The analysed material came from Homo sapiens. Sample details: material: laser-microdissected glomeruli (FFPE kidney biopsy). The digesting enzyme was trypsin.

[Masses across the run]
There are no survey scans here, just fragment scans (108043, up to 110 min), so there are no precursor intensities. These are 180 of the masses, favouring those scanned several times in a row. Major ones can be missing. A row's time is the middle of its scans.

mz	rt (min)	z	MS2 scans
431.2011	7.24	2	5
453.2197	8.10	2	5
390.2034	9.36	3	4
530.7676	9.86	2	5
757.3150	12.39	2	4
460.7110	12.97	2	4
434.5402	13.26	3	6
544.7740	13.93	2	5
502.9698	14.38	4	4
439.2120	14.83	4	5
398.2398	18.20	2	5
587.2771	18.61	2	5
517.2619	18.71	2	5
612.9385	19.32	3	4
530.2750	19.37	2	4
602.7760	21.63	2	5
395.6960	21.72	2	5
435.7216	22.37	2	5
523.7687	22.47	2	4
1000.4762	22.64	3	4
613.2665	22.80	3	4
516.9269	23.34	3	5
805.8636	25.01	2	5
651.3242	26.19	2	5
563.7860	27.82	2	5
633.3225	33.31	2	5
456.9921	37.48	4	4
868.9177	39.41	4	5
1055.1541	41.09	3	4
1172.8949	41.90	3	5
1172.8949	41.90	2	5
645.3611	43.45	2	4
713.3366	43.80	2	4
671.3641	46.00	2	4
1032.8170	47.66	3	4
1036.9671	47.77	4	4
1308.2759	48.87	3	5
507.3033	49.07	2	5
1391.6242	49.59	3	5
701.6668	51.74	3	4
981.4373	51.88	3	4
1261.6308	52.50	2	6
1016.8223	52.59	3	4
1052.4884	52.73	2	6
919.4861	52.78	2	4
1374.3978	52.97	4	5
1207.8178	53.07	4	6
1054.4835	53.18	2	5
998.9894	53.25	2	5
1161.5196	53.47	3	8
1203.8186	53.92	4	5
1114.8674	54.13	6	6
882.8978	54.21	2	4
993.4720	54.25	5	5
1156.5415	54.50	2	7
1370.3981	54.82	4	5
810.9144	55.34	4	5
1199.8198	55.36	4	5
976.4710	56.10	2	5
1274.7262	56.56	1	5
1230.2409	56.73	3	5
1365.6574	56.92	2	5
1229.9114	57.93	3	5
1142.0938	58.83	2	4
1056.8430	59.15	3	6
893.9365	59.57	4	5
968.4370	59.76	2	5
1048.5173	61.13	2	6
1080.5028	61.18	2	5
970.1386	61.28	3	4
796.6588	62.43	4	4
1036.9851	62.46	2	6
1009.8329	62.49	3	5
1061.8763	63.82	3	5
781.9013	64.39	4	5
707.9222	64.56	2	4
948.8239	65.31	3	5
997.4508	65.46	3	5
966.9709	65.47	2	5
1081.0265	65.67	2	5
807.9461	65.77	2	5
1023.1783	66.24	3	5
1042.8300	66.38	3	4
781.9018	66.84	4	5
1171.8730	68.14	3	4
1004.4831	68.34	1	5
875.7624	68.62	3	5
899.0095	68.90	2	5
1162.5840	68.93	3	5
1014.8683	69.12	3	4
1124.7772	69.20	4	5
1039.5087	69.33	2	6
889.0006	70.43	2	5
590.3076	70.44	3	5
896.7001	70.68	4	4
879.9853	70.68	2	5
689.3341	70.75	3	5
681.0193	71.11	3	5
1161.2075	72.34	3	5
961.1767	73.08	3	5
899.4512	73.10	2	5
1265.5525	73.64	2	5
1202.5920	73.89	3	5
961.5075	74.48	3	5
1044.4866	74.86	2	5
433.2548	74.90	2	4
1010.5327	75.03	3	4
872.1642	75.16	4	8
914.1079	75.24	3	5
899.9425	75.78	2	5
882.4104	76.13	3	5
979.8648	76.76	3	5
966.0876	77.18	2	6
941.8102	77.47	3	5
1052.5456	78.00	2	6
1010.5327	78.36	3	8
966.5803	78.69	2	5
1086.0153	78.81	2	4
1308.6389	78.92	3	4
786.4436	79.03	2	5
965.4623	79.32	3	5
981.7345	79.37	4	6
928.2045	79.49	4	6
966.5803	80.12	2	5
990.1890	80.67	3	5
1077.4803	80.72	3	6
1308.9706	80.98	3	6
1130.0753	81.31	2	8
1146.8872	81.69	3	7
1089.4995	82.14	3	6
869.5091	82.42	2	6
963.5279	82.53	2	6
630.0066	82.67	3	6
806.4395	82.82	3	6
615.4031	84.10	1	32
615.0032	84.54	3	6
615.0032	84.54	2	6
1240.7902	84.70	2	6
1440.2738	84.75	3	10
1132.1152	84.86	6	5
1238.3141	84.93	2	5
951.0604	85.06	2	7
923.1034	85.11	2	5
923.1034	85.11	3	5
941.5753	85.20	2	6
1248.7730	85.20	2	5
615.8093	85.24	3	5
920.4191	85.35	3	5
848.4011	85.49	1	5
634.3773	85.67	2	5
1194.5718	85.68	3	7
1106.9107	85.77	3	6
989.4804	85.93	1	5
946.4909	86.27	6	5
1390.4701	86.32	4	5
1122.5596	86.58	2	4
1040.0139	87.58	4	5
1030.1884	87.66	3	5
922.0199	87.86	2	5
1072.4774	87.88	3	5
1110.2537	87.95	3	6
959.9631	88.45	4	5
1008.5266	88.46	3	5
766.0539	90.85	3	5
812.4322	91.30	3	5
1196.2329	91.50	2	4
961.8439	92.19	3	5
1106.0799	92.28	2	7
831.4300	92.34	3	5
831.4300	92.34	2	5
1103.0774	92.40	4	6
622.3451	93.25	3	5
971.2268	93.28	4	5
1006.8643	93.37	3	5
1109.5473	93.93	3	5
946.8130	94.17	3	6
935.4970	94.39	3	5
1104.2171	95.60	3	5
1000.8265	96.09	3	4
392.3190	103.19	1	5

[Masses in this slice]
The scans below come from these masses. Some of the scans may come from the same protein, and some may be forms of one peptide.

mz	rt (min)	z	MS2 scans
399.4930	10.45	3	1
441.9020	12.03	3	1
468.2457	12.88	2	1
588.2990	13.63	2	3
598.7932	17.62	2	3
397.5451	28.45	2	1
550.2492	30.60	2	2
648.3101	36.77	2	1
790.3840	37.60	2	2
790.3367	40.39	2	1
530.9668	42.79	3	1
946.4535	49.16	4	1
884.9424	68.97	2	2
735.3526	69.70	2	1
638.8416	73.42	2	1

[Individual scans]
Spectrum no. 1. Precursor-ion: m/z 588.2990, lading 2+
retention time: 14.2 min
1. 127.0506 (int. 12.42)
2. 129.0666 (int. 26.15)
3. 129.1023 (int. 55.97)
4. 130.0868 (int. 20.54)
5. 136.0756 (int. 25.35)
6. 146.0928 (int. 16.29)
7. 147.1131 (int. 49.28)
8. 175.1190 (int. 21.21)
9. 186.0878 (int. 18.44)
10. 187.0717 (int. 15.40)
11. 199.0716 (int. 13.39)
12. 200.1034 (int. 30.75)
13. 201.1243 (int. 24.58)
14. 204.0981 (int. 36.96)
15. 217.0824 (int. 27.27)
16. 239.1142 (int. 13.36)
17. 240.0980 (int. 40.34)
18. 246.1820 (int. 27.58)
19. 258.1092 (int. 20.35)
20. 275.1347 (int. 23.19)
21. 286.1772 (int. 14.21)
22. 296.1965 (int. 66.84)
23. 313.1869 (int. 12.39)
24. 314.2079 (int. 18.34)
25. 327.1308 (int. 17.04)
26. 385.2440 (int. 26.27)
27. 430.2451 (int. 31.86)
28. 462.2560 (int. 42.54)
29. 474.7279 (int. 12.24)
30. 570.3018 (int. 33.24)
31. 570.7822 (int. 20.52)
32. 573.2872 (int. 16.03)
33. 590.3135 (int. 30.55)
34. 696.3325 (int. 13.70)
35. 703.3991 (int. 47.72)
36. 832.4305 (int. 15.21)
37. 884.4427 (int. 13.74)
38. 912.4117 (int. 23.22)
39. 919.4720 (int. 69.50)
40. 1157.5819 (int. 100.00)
Peak identities:
m/z 147.1131: y1
m/z 246.1820: y2
m/z 462.2560: y4
m/z 590.3135: y5
m/z 703.3991: y6
m/z 919.4720: y8
m/z 129.1023: y1-H2O
m/z 130.0868: y1-NH3
m/z 573.2872: y5-NH3
m/z 239.1142: b2-H2O
m/z 240.0980: b2-NH3
m/z 327.1308: b3-NH3
m/z 696.3325: b6-H2O
m/z 912.4117: b8-H2O
First choice: QQSELQSQ[Deamidated]VK (0.98)

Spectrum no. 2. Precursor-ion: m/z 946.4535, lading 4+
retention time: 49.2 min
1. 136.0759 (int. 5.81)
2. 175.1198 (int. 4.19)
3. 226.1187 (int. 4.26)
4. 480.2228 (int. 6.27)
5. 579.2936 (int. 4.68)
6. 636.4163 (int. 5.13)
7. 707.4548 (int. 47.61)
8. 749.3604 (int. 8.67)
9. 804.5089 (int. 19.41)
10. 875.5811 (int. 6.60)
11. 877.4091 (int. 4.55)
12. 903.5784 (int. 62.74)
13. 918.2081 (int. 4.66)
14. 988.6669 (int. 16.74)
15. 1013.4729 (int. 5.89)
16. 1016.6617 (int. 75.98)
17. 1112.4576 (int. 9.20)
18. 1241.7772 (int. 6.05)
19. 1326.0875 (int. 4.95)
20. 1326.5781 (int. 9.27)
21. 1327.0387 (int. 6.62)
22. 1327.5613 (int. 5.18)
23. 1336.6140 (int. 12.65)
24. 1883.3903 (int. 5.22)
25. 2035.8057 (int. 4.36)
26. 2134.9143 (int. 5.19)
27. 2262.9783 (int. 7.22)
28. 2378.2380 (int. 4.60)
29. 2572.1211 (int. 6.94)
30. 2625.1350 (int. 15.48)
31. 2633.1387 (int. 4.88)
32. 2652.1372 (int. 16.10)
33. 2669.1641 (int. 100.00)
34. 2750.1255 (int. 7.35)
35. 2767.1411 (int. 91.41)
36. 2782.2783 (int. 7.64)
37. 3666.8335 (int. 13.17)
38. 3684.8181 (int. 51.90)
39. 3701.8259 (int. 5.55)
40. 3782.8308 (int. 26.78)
Peak identities:
m/z 175.1198: y1
m/z 480.2228: y4
m/z 579.2936: y5
m/z 1112.4576: y9
m/z 2035.8057: y17
m/z 2767.1411: y24
m/z 636.4163: b6
m/z 707.4548: b7
m/z 804.5089: b8
m/z 903.5784: b9
m/z 1016.6617: b10
m/z 1241.7772: b13
m/z 749.3604: y7-H3PO4
m/z 877.4091: y8-H3PO4
m/z 2572.1211: y23-H3PO4
m/z 1327.0387: y23-NH3 2+
m/z 2669.1641: y24-H3PO4
m/z 2750.1255: y24-NH3
m/z 2782.2783: y25-H3PO4
m/z 875.5811: a9
m/z 988.6669: a10
m/z 226.1187: int. PGA
m/z 136.0759: Imm-Y
First choice: RPGIIVAPVLPGAYQQSHSQGYGYMHQTS[Phospho]VSSMR (0.80); alternatively RPGIIVAPVLPGAYQQSHSQGYGYMHQT[Phospho]SVSSMR (0.05); alternatively something else (0.15)

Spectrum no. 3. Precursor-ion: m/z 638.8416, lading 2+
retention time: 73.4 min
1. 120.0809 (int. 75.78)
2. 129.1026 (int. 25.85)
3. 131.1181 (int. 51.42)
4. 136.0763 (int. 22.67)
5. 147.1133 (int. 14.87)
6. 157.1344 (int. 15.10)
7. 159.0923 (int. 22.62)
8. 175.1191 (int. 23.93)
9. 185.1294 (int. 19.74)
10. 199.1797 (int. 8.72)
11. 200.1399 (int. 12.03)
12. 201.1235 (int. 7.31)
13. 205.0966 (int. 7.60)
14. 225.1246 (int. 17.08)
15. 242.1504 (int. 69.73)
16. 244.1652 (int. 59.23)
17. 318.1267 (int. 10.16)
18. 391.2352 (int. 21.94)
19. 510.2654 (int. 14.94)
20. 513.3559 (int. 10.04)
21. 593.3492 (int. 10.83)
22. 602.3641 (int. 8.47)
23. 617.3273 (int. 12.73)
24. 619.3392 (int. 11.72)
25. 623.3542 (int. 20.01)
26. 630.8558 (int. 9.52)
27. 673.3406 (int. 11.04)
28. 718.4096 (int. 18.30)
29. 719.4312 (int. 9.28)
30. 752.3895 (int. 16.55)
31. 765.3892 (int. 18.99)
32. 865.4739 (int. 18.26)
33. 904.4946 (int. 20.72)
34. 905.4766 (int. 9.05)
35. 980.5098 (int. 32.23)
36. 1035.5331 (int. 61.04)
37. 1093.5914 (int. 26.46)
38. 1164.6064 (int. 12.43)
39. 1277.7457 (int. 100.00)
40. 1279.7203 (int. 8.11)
Peak identities:
m/z 147.1133: y1
m/z 244.1652: y2
m/z 391.2352: y3
m/z 619.3392: y5
m/z 718.4096: y6
m/z 904.4946: y7
m/z 1035.5331: y8
m/z 242.1504: b2
m/z 129.1026: y1-H2O
m/z 225.1246: b2-NH3
m/z 318.1267: int. MW
m/z 120.0809: Imm-F
m/z 159.0923: Imm-W
First choice: LQMWVDLFPK (0.99)
Probable second peptide in the scan: LALDIEIATYR (2+), giving y1 175.1191, b2 185.1294, y4 510.2654, y5 623.3542, y6 752.3895, y7 865.4739, y8 980.5098, y9 1093.5914

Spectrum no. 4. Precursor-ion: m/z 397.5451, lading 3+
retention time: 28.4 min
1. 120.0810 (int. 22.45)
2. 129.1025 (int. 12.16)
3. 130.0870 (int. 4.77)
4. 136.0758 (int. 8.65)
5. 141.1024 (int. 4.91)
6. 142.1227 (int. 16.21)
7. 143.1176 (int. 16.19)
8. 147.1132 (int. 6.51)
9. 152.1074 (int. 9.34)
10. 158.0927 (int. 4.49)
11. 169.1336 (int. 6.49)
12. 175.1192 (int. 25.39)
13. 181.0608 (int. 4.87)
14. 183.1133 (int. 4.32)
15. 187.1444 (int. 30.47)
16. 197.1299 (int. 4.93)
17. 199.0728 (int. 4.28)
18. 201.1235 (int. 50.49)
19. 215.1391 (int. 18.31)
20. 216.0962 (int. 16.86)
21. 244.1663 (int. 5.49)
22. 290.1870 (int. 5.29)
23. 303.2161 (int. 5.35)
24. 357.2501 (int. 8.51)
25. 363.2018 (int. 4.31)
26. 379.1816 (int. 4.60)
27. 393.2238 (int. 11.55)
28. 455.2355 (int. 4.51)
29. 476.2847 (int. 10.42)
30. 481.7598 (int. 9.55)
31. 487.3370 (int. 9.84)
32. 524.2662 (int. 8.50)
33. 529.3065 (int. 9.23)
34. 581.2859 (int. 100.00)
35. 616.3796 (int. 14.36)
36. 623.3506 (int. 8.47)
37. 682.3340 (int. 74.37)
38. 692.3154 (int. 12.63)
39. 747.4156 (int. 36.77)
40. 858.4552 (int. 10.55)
Peak identities:
m/z 175.1192: y1
m/z 303.2161: y2
m/z 487.3370: y4
m/z 616.3796: y5
m/z 747.4156: y6
m/z 481.7598: y8 2+
m/z 158.0927: y1-NH3
m/z 858.4552: y7-NH3
m/z 201.1235: a2
First choice: DLSQMEALKR (0.99)

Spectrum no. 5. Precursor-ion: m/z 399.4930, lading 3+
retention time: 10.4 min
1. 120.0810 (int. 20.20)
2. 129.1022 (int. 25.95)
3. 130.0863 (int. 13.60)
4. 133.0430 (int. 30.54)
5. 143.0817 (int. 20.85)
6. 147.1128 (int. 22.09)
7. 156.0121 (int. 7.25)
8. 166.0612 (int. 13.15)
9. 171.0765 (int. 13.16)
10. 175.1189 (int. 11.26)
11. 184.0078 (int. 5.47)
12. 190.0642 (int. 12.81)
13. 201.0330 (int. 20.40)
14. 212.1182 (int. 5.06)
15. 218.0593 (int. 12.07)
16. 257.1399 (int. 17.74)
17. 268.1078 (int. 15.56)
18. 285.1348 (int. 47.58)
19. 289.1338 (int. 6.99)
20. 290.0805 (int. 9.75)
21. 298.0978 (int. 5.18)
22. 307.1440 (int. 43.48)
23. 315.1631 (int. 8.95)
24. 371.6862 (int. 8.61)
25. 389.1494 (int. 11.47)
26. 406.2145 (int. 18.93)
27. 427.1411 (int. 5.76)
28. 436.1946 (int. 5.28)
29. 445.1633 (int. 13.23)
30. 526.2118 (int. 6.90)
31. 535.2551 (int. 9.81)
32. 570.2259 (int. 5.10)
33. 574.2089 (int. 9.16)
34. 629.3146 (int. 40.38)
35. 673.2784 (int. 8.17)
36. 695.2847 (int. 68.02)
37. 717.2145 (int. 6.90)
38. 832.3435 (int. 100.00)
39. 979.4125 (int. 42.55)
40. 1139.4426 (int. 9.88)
Peak identities:
m/z 147.1128: y1
m/z 307.1440: y2
m/z 406.2145: y3
m/z 535.2551: y4
m/z 695.2847: y5
m/z 832.3435: y6
m/z 979.4125: y7
m/z 1139.4426: y8
m/z 570.2259: y8 2+
m/z 218.0593: b2
m/z 129.1022: y1-H2O
m/z 130.0863: y1-NH3
m/z 289.1338: y2-H2O
m/z 190.0642: a2
m/z 257.1399: int. FH-CO
m/z 285.1348: int. FH
m/z 290.0805: int. C[Carbamidomethyl]E
m/z 298.0978: int. HC[Carbamidomethyl]
m/z 389.1494: int. C[Carbamidomethyl]EV
m/z 427.1411: int. HC[Carbamidomethyl]E
m/z 445.1633: int. C[Carbamidomethyl]FH
m/z 526.2118: int. HC[Carbamidomethyl]EV
m/z 574.2089: int. FHC[Carbamidomethyl]E
m/z 120.0810: Imm-F
m/z 133.0430: Imm-C(cam)
First choice: GC[Carbamidomethyl]FHC[Carbamidomethyl]EVC[Carbamidomethyl]K (0.99)

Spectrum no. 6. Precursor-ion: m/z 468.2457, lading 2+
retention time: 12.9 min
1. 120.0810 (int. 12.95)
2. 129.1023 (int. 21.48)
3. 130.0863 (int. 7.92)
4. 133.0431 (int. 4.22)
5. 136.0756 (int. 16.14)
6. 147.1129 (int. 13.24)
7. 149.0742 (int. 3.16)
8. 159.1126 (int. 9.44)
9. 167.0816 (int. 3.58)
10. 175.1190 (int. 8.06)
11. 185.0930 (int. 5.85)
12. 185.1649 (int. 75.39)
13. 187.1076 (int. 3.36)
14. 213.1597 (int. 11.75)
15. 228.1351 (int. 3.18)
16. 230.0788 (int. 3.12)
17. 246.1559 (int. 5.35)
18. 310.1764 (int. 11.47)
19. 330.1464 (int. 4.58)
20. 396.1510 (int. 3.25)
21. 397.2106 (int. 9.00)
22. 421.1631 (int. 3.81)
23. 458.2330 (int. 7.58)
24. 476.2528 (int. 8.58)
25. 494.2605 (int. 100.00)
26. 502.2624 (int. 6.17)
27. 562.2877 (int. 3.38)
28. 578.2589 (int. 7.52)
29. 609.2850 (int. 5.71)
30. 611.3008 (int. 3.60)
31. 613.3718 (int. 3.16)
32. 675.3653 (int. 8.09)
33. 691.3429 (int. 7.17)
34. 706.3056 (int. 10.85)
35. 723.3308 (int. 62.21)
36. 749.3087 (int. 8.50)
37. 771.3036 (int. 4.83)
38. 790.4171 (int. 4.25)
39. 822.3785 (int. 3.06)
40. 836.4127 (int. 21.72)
Peak identities:
m/z 147.1129: y1
m/z 310.1764: y2
m/z 397.2106: y3
m/z 494.2605: y4
m/z 609.2850: y5
m/z 723.3308: y6
m/z 836.4127: y7
m/z 213.1597: b2
m/z 129.1023: y1-H2O
m/z 130.0863: y1-NH3
m/z 476.2528: y4-H2O
m/z 706.3056: y6-NH3
m/z 185.1649: a2
m/z 167.0816: int. PS-H2O
m/z 185.0930: int. PS
m/z 228.1351: int. IN
m/z 230.0788: int. ND
m/z 136.0756: Imm-Y
First choice: VINDPSYK (0.99)

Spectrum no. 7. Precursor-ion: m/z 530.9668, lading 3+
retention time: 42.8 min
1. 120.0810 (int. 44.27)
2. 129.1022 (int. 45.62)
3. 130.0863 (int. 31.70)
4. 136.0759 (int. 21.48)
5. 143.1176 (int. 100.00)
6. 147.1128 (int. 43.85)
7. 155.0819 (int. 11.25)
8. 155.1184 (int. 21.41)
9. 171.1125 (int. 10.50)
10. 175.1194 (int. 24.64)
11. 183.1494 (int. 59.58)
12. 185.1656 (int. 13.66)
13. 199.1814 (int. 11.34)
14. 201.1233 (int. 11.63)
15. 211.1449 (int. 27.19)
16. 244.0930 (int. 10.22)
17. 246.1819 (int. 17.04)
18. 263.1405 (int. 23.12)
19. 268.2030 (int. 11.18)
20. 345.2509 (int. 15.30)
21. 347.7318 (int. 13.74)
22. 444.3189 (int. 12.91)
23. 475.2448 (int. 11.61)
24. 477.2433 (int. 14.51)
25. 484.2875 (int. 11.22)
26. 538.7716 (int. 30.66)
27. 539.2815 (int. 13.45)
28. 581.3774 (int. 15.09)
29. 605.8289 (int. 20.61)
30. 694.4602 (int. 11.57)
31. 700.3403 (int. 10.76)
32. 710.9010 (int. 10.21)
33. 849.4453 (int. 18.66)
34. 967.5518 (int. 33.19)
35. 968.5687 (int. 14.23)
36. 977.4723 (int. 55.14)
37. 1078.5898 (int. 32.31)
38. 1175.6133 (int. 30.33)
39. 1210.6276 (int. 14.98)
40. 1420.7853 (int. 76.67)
Peak identities:
m/z 147.1128: y1
m/z 246.1819: y2
m/z 345.2509: y3
m/z 444.3189: y4
m/z 581.3774: y5
m/z 694.4602: y6
m/z 347.7318: y6 2+
m/z 967.5518: y9
m/z 484.2875: y9 2+
m/z 1210.6276: y11
m/z 605.8289: y11 2+
m/z 1420.7853: y13
m/z 710.9010: y13 2+
m/z 171.1125: b2
m/z 129.1022: y1-H2O
m/z 130.0863: y1-NH3
m/z 1078.5898: y10-NH3
m/z 143.1176: a2
m/z 183.1494: int. IP-CO
m/z 211.1449: int. IP
m/z 244.0930: int. DQ
First choice: GIPLDQGSELHVVVK (0.99)

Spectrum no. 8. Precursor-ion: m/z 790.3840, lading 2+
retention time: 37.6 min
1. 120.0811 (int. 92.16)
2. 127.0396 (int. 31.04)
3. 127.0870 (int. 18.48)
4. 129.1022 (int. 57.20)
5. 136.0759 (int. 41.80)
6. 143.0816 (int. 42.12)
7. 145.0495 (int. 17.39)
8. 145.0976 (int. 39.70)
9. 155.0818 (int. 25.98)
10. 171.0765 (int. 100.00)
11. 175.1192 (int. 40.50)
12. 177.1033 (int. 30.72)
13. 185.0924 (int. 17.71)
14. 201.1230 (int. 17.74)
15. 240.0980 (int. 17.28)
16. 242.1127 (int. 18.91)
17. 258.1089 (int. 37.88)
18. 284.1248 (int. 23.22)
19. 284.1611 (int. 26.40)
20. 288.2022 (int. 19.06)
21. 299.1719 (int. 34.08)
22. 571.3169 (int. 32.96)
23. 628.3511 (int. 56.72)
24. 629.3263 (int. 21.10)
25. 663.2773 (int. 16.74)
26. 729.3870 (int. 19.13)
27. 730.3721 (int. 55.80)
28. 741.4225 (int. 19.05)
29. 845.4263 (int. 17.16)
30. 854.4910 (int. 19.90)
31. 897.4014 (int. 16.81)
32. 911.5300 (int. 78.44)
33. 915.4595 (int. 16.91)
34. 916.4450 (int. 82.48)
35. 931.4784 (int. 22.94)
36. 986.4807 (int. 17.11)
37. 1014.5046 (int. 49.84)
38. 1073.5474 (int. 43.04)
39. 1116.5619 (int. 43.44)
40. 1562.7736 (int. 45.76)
Peak identities:
m/z 175.1192: y1
m/z 288.2022: y2
m/z 629.3263: y5
m/z 730.3721: y6
m/z 916.4450: y8
m/z 1116.5619: y10
m/z 120.0811: Imm-F
First choice: QSFTTVADTPEN[Deamidated]LR (0.80); alternatively something else (0.20)

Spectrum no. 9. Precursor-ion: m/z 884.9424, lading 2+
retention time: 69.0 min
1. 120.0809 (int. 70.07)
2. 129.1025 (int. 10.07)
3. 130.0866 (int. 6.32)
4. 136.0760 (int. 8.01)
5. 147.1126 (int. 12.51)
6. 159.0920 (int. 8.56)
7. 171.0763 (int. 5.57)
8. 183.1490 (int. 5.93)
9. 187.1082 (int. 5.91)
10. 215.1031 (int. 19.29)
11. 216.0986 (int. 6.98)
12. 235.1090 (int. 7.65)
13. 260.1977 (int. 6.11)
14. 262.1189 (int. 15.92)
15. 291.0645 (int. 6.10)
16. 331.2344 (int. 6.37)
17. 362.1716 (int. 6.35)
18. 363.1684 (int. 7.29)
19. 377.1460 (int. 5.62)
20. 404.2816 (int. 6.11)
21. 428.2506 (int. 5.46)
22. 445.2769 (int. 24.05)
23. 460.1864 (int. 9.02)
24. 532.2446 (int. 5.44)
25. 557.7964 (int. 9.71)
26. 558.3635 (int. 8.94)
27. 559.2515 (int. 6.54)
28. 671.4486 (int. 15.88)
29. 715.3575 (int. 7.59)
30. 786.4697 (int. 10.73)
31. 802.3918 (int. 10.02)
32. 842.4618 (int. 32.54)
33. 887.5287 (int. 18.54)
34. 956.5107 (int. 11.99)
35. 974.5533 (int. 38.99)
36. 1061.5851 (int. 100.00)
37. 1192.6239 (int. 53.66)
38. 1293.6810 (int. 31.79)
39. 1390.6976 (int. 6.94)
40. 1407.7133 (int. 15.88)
Peak identities:
m/z 147.1126: y1
m/z 260.1977: y2
m/z 331.2344: y3
m/z 445.2769: y4
m/z 558.3635: y5
m/z 671.4486: y6
m/z 786.4697: y7
m/z 887.5287: y8
m/z 974.5533: y9
m/z 1061.5851: y10
m/z 1192.6239: y11
m/z 1293.6810: y12
m/z 1407.7133: y13
m/z 215.1031: b2
m/z 362.1716: b3
m/z 129.1025: y1-H2O
m/z 130.0866: y1-NH3
m/z 428.2506: y4-NH3
m/z 1390.6976: y13-NH3
m/z 559.2515: b5-H2O
m/z 187.1082: a2
m/z 216.0986: int. NT
m/z 262.1189: int. FN
m/z 363.1684: int. FNT
m/z 377.1460: int. DFN
m/z 120.0809: Imm-F
First choice: VDFNTMSSTDLLNALK (0.99)

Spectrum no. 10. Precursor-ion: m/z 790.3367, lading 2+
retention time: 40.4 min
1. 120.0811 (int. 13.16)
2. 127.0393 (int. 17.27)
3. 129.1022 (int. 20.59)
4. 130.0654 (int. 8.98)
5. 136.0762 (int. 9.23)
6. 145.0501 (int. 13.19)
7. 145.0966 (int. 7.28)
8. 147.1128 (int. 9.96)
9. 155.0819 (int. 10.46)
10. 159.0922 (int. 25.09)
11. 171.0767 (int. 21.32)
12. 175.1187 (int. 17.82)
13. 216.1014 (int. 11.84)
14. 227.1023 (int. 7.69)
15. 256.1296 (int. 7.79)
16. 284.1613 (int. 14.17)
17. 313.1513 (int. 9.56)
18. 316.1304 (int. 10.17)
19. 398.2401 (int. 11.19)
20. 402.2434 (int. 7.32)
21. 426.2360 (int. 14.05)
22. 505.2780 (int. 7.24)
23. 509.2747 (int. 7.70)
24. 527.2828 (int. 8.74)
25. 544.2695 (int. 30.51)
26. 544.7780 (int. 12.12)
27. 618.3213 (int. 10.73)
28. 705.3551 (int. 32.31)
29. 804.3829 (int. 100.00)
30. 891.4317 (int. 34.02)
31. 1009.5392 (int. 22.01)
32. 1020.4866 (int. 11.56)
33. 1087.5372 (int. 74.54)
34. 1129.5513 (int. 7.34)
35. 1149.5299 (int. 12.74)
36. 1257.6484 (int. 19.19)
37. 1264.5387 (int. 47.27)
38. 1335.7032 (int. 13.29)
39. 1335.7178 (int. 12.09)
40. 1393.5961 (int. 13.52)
Peak identities:
m/z 175.1187: y1
m/z 402.2434: y3
m/z 618.3213: y5
m/z 705.3551: y6
m/z 891.4317: y7
m/z 1020.4866: y8
m/z 1149.5299: y9
m/z 1264.5387: y10
m/z 1393.5961: y11
m/z 316.1304: b2
m/z 159.0922: Imm-W
First choice: WEDEEWSTDLNR (0.99)

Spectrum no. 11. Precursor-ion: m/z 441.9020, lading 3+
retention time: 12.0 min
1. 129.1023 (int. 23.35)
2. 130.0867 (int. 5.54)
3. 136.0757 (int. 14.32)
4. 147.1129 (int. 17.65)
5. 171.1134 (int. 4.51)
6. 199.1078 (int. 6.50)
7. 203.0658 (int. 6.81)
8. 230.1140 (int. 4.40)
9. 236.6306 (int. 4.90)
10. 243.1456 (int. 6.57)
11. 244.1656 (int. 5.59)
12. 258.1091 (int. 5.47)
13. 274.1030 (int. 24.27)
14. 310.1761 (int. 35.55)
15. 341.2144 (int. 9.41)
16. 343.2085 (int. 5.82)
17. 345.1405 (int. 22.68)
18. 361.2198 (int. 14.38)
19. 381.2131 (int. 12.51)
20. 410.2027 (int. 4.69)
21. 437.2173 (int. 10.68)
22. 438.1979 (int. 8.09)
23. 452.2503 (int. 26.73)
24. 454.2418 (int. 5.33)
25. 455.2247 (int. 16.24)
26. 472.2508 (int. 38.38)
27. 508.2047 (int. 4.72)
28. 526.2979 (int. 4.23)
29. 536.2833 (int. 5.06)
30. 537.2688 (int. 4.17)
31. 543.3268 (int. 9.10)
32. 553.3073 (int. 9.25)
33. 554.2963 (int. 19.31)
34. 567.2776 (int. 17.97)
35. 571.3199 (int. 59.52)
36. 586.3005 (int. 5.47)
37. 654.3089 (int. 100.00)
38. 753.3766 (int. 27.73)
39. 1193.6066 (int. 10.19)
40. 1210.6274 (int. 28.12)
Peak identities:
m/z 147.1129: y1
m/z 310.1761: y2
m/z 381.2131: y3
m/z 452.2503: y4
m/z 567.2776: y5
m/z 654.3089: y6
m/z 753.3766: y7
m/z 243.1456: b2
m/z 472.2508: b4
m/z 236.6306: b4 2+
m/z 571.3199: b5
m/z 129.1023: y1-H2O
m/z 130.0867: y1-NH3
m/z 454.2418: b4-H2O
m/z 455.2247: b4-NH3
m/z 553.3073: b5-H2O
m/z 554.2963: b5-NH3
m/z 543.3268: a5
m/z 203.0658: int. SD
m/z 230.1140: int. TQ
m/z 258.1091: int. DAA
m/z 274.1030: int. SDA
m/z 345.1405: int. SDAA
m/z 136.0757: Imm-Y
First choice: KNTQVVSDAAYK (0.99)

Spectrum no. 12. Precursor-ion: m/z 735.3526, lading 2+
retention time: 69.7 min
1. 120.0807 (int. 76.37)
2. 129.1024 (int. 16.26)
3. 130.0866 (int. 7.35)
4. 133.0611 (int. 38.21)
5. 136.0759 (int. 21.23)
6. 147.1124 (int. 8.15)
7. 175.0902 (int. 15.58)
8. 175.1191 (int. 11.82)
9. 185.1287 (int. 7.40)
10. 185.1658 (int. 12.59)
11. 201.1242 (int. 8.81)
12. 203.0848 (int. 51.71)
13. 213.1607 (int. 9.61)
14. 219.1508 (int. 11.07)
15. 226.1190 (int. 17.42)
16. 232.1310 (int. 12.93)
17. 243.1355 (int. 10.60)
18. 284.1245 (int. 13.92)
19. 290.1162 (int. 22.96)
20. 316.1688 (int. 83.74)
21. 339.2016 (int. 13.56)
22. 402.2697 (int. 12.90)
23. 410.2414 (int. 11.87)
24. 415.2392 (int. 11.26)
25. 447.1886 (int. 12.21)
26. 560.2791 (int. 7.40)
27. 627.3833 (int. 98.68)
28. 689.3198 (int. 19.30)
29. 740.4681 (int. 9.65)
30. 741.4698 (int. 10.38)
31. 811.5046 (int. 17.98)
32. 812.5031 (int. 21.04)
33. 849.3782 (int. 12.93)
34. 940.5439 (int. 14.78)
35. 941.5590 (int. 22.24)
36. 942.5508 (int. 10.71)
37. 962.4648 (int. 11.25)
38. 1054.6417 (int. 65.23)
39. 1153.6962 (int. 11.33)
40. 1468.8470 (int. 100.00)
Peak identities:
m/z 133.0611: y1
m/z 232.1310: y2
m/z 290.1162: b3
m/z 849.3782: b8
m/z 962.4648: b9
m/z 284.1245: int. PAN[Deamidated]
m/z 447.1886: int. PAN[Deamidated]Y
m/z 120.0807: Imm-F
m/z 136.0759: Imm-Y
First choice: TGMLPAN[Deamidated]YIEFVN (0.75); alternatively something else (0.25)

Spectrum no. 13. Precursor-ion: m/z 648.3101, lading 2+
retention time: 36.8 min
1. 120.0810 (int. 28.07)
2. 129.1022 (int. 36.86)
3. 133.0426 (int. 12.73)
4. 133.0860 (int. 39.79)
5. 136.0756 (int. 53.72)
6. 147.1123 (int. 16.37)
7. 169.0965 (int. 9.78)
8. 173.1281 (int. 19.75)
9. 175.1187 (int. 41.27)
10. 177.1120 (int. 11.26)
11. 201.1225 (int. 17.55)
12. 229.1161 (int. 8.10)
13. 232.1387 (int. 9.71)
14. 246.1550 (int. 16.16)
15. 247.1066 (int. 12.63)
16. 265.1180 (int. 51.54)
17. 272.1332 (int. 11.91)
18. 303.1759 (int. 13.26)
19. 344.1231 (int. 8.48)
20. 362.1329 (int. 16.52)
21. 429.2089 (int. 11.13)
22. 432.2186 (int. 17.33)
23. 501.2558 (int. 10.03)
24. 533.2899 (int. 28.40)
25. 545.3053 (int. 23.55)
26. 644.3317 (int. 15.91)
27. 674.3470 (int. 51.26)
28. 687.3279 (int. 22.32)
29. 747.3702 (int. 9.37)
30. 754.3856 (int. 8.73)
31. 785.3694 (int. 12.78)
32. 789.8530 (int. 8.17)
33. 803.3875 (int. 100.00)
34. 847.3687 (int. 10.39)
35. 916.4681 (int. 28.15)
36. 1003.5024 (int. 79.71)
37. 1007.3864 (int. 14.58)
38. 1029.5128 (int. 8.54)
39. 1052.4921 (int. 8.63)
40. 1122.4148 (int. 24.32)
Peak identities:
m/z 175.1187: y1
m/z 232.1387: y2
m/z 303.1759: y3
m/z 432.2186: y4
m/z 545.3053: y5
m/z 674.3470: y6
m/z 803.3875: y7
m/z 916.4681: y8
m/z 1003.5024: y9
m/z 785.3694: y7-H2O
m/z 362.1329: b3-H2O
m/z 265.1180: a2
m/z 173.1281: int. SI-CO
m/z 201.1225: int. SI
m/z 136.0756: Imm-Y
First choice: EYSIEEIEAGR (0.99)

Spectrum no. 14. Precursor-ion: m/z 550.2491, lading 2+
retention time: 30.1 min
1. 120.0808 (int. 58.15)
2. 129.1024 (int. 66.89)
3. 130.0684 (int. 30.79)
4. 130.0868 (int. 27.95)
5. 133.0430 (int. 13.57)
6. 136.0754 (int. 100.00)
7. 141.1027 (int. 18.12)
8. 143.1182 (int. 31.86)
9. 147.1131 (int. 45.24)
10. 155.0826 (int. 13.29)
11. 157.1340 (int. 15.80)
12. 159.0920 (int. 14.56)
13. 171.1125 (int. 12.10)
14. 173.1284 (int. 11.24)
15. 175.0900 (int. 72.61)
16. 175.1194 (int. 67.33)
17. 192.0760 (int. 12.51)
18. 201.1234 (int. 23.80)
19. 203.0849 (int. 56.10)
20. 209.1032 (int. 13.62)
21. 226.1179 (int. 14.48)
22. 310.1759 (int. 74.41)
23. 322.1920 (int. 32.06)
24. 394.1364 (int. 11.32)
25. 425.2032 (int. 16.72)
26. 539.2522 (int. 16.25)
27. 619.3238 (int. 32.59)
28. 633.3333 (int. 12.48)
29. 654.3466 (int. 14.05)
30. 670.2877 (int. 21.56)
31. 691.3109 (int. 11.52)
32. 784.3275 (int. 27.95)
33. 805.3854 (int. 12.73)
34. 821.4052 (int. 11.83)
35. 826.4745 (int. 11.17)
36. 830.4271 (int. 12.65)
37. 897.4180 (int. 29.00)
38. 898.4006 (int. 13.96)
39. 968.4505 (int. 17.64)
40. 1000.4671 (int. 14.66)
Peak identities:
m/z 147.1131: y1
m/z 310.1759: y2
m/z 425.2032: y3
m/z 670.2877: y5
m/z 784.3275: y6
m/z 897.4180: y7
m/z 968.4505: y8
m/z 203.0849: b2
m/z 129.1024: y1-H2O
m/z 130.0868: y1-NH3
m/z 175.0900: a2
m/z 136.0754: Imm-Y
First choice: MALNMNN[Deamidated]YK (0.98)

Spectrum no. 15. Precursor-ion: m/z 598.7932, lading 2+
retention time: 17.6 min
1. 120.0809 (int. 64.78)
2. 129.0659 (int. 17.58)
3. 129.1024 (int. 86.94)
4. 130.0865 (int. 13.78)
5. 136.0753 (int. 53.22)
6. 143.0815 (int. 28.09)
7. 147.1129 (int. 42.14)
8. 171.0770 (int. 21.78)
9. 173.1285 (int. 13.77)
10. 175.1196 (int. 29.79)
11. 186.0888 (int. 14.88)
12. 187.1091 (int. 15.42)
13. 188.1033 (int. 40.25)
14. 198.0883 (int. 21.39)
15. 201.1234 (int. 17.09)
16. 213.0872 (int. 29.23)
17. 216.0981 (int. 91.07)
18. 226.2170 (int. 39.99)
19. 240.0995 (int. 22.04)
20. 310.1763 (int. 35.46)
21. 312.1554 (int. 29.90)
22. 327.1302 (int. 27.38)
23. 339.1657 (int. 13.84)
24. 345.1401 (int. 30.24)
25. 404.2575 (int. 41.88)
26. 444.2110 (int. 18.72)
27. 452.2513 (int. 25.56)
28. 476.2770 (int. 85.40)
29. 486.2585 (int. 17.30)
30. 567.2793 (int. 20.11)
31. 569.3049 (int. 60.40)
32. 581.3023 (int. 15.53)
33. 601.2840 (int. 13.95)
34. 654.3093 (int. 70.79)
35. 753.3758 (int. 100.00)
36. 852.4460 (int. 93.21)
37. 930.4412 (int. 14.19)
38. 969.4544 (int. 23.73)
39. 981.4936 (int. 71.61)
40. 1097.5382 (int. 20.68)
Compared with scan 11, the neutral mass is about 127.11 Da lighter. Shared peaks include that scan's y1, y2, y4, y5, y6 and y7. Shifted by that mass: scan 11's b4 to 345.1401 (b3 here), b5 to 444.2110 (b4 here).
Peak identities:
m/z 147.1129: y1
m/z 310.1763: y2
m/z 452.2513: y4
m/z 567.2793: y5
m/z 654.3093: y6
m/z 753.3758: y7
m/z 852.4460: y8
m/z 981.4936: y9
m/z 216.0981: b2
m/z 345.1401: b3
m/z 444.2110: b4
m/z 129.1024: y1-H2O
m/z 130.0865: y1-NH3
m/z 198.0883: b2-H2O
m/z 327.1302: b3-H2O
m/z 188.1033: a2
m/z 143.0815: int. AA
m/z 187.1091: int. VS
m/z 136.0753: Imm-Y
First choice: NTQ[Deamidated]VVSDAAYK (0.99)

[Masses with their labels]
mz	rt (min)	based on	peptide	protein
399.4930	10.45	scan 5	GC[Carbamidomethyl]FHC[Carbamidomethyl]EVC[Carbamidomethyl]K	NEBL
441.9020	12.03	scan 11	KNTQVVSDAAYK	NEBL (or a close relative)
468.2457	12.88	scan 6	VINDPSYK	UGT2B7 (or a close relative)
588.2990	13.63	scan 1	QQSELQSQ[Deamidated]VK	NEBL
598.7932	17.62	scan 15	NTQ[Deamidated]VVSDAAYK	NEBL (or a close relative)
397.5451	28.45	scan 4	DLSQMEALKR	DYSF
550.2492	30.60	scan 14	MALNMNN[Deamidated]YK	NEBL
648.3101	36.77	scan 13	EYSIEEIEAGR	DYSF
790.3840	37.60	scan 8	QSFTTVADTPEN[Deamidated]LR (uncertain)	NEBL, if the peptide is right
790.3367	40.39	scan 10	WEDEEWSTDLNR	DYSF
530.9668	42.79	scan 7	GIPLDQGSELHVVVK	DYSF
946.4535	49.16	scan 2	RPGIIVAPVLPGAYQQSHSQGYGYMHQTS[Phospho]VSSMR (site uncertain)	NEBL
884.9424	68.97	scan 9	VDFNTMSSTDLLNALK	UGT2B7 (or a close relative)
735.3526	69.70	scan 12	TGMLPAN[Deamidated]YIEFVN (uncertain)	NEBL (or a close relative), if the peptide is right
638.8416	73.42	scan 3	LQMWVDLFPK	DYSF

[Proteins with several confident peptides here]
- Scans 1, 2, 5, 11, 14 and 15: 6 peptides of Isoform 2 of Nebulette (NEBL, O76041-2). These scans cover residues 28-45, 76-85, 148-159 and 171-204 of its 270 residues. 2 of the peptides could also come from a close relative. Scans 8 and 12 may belong here too.
- Scans 3, 4, 7, 10 and 13: 5 peptides of Dysferlin (DYSF, O75923). These scans cover residues 56-70, 994-1005, 1049-1058, 1727-1737 and 1783-1792 of its 2080 residues.
- Scans 6 and 9: 2 peptides of UDP-glucuronosyltransferase 2B7 (UGT2B7, P16662). These scans cover residues 415-430 and 432-439 of its 529 residues. Each could also come from a close relative.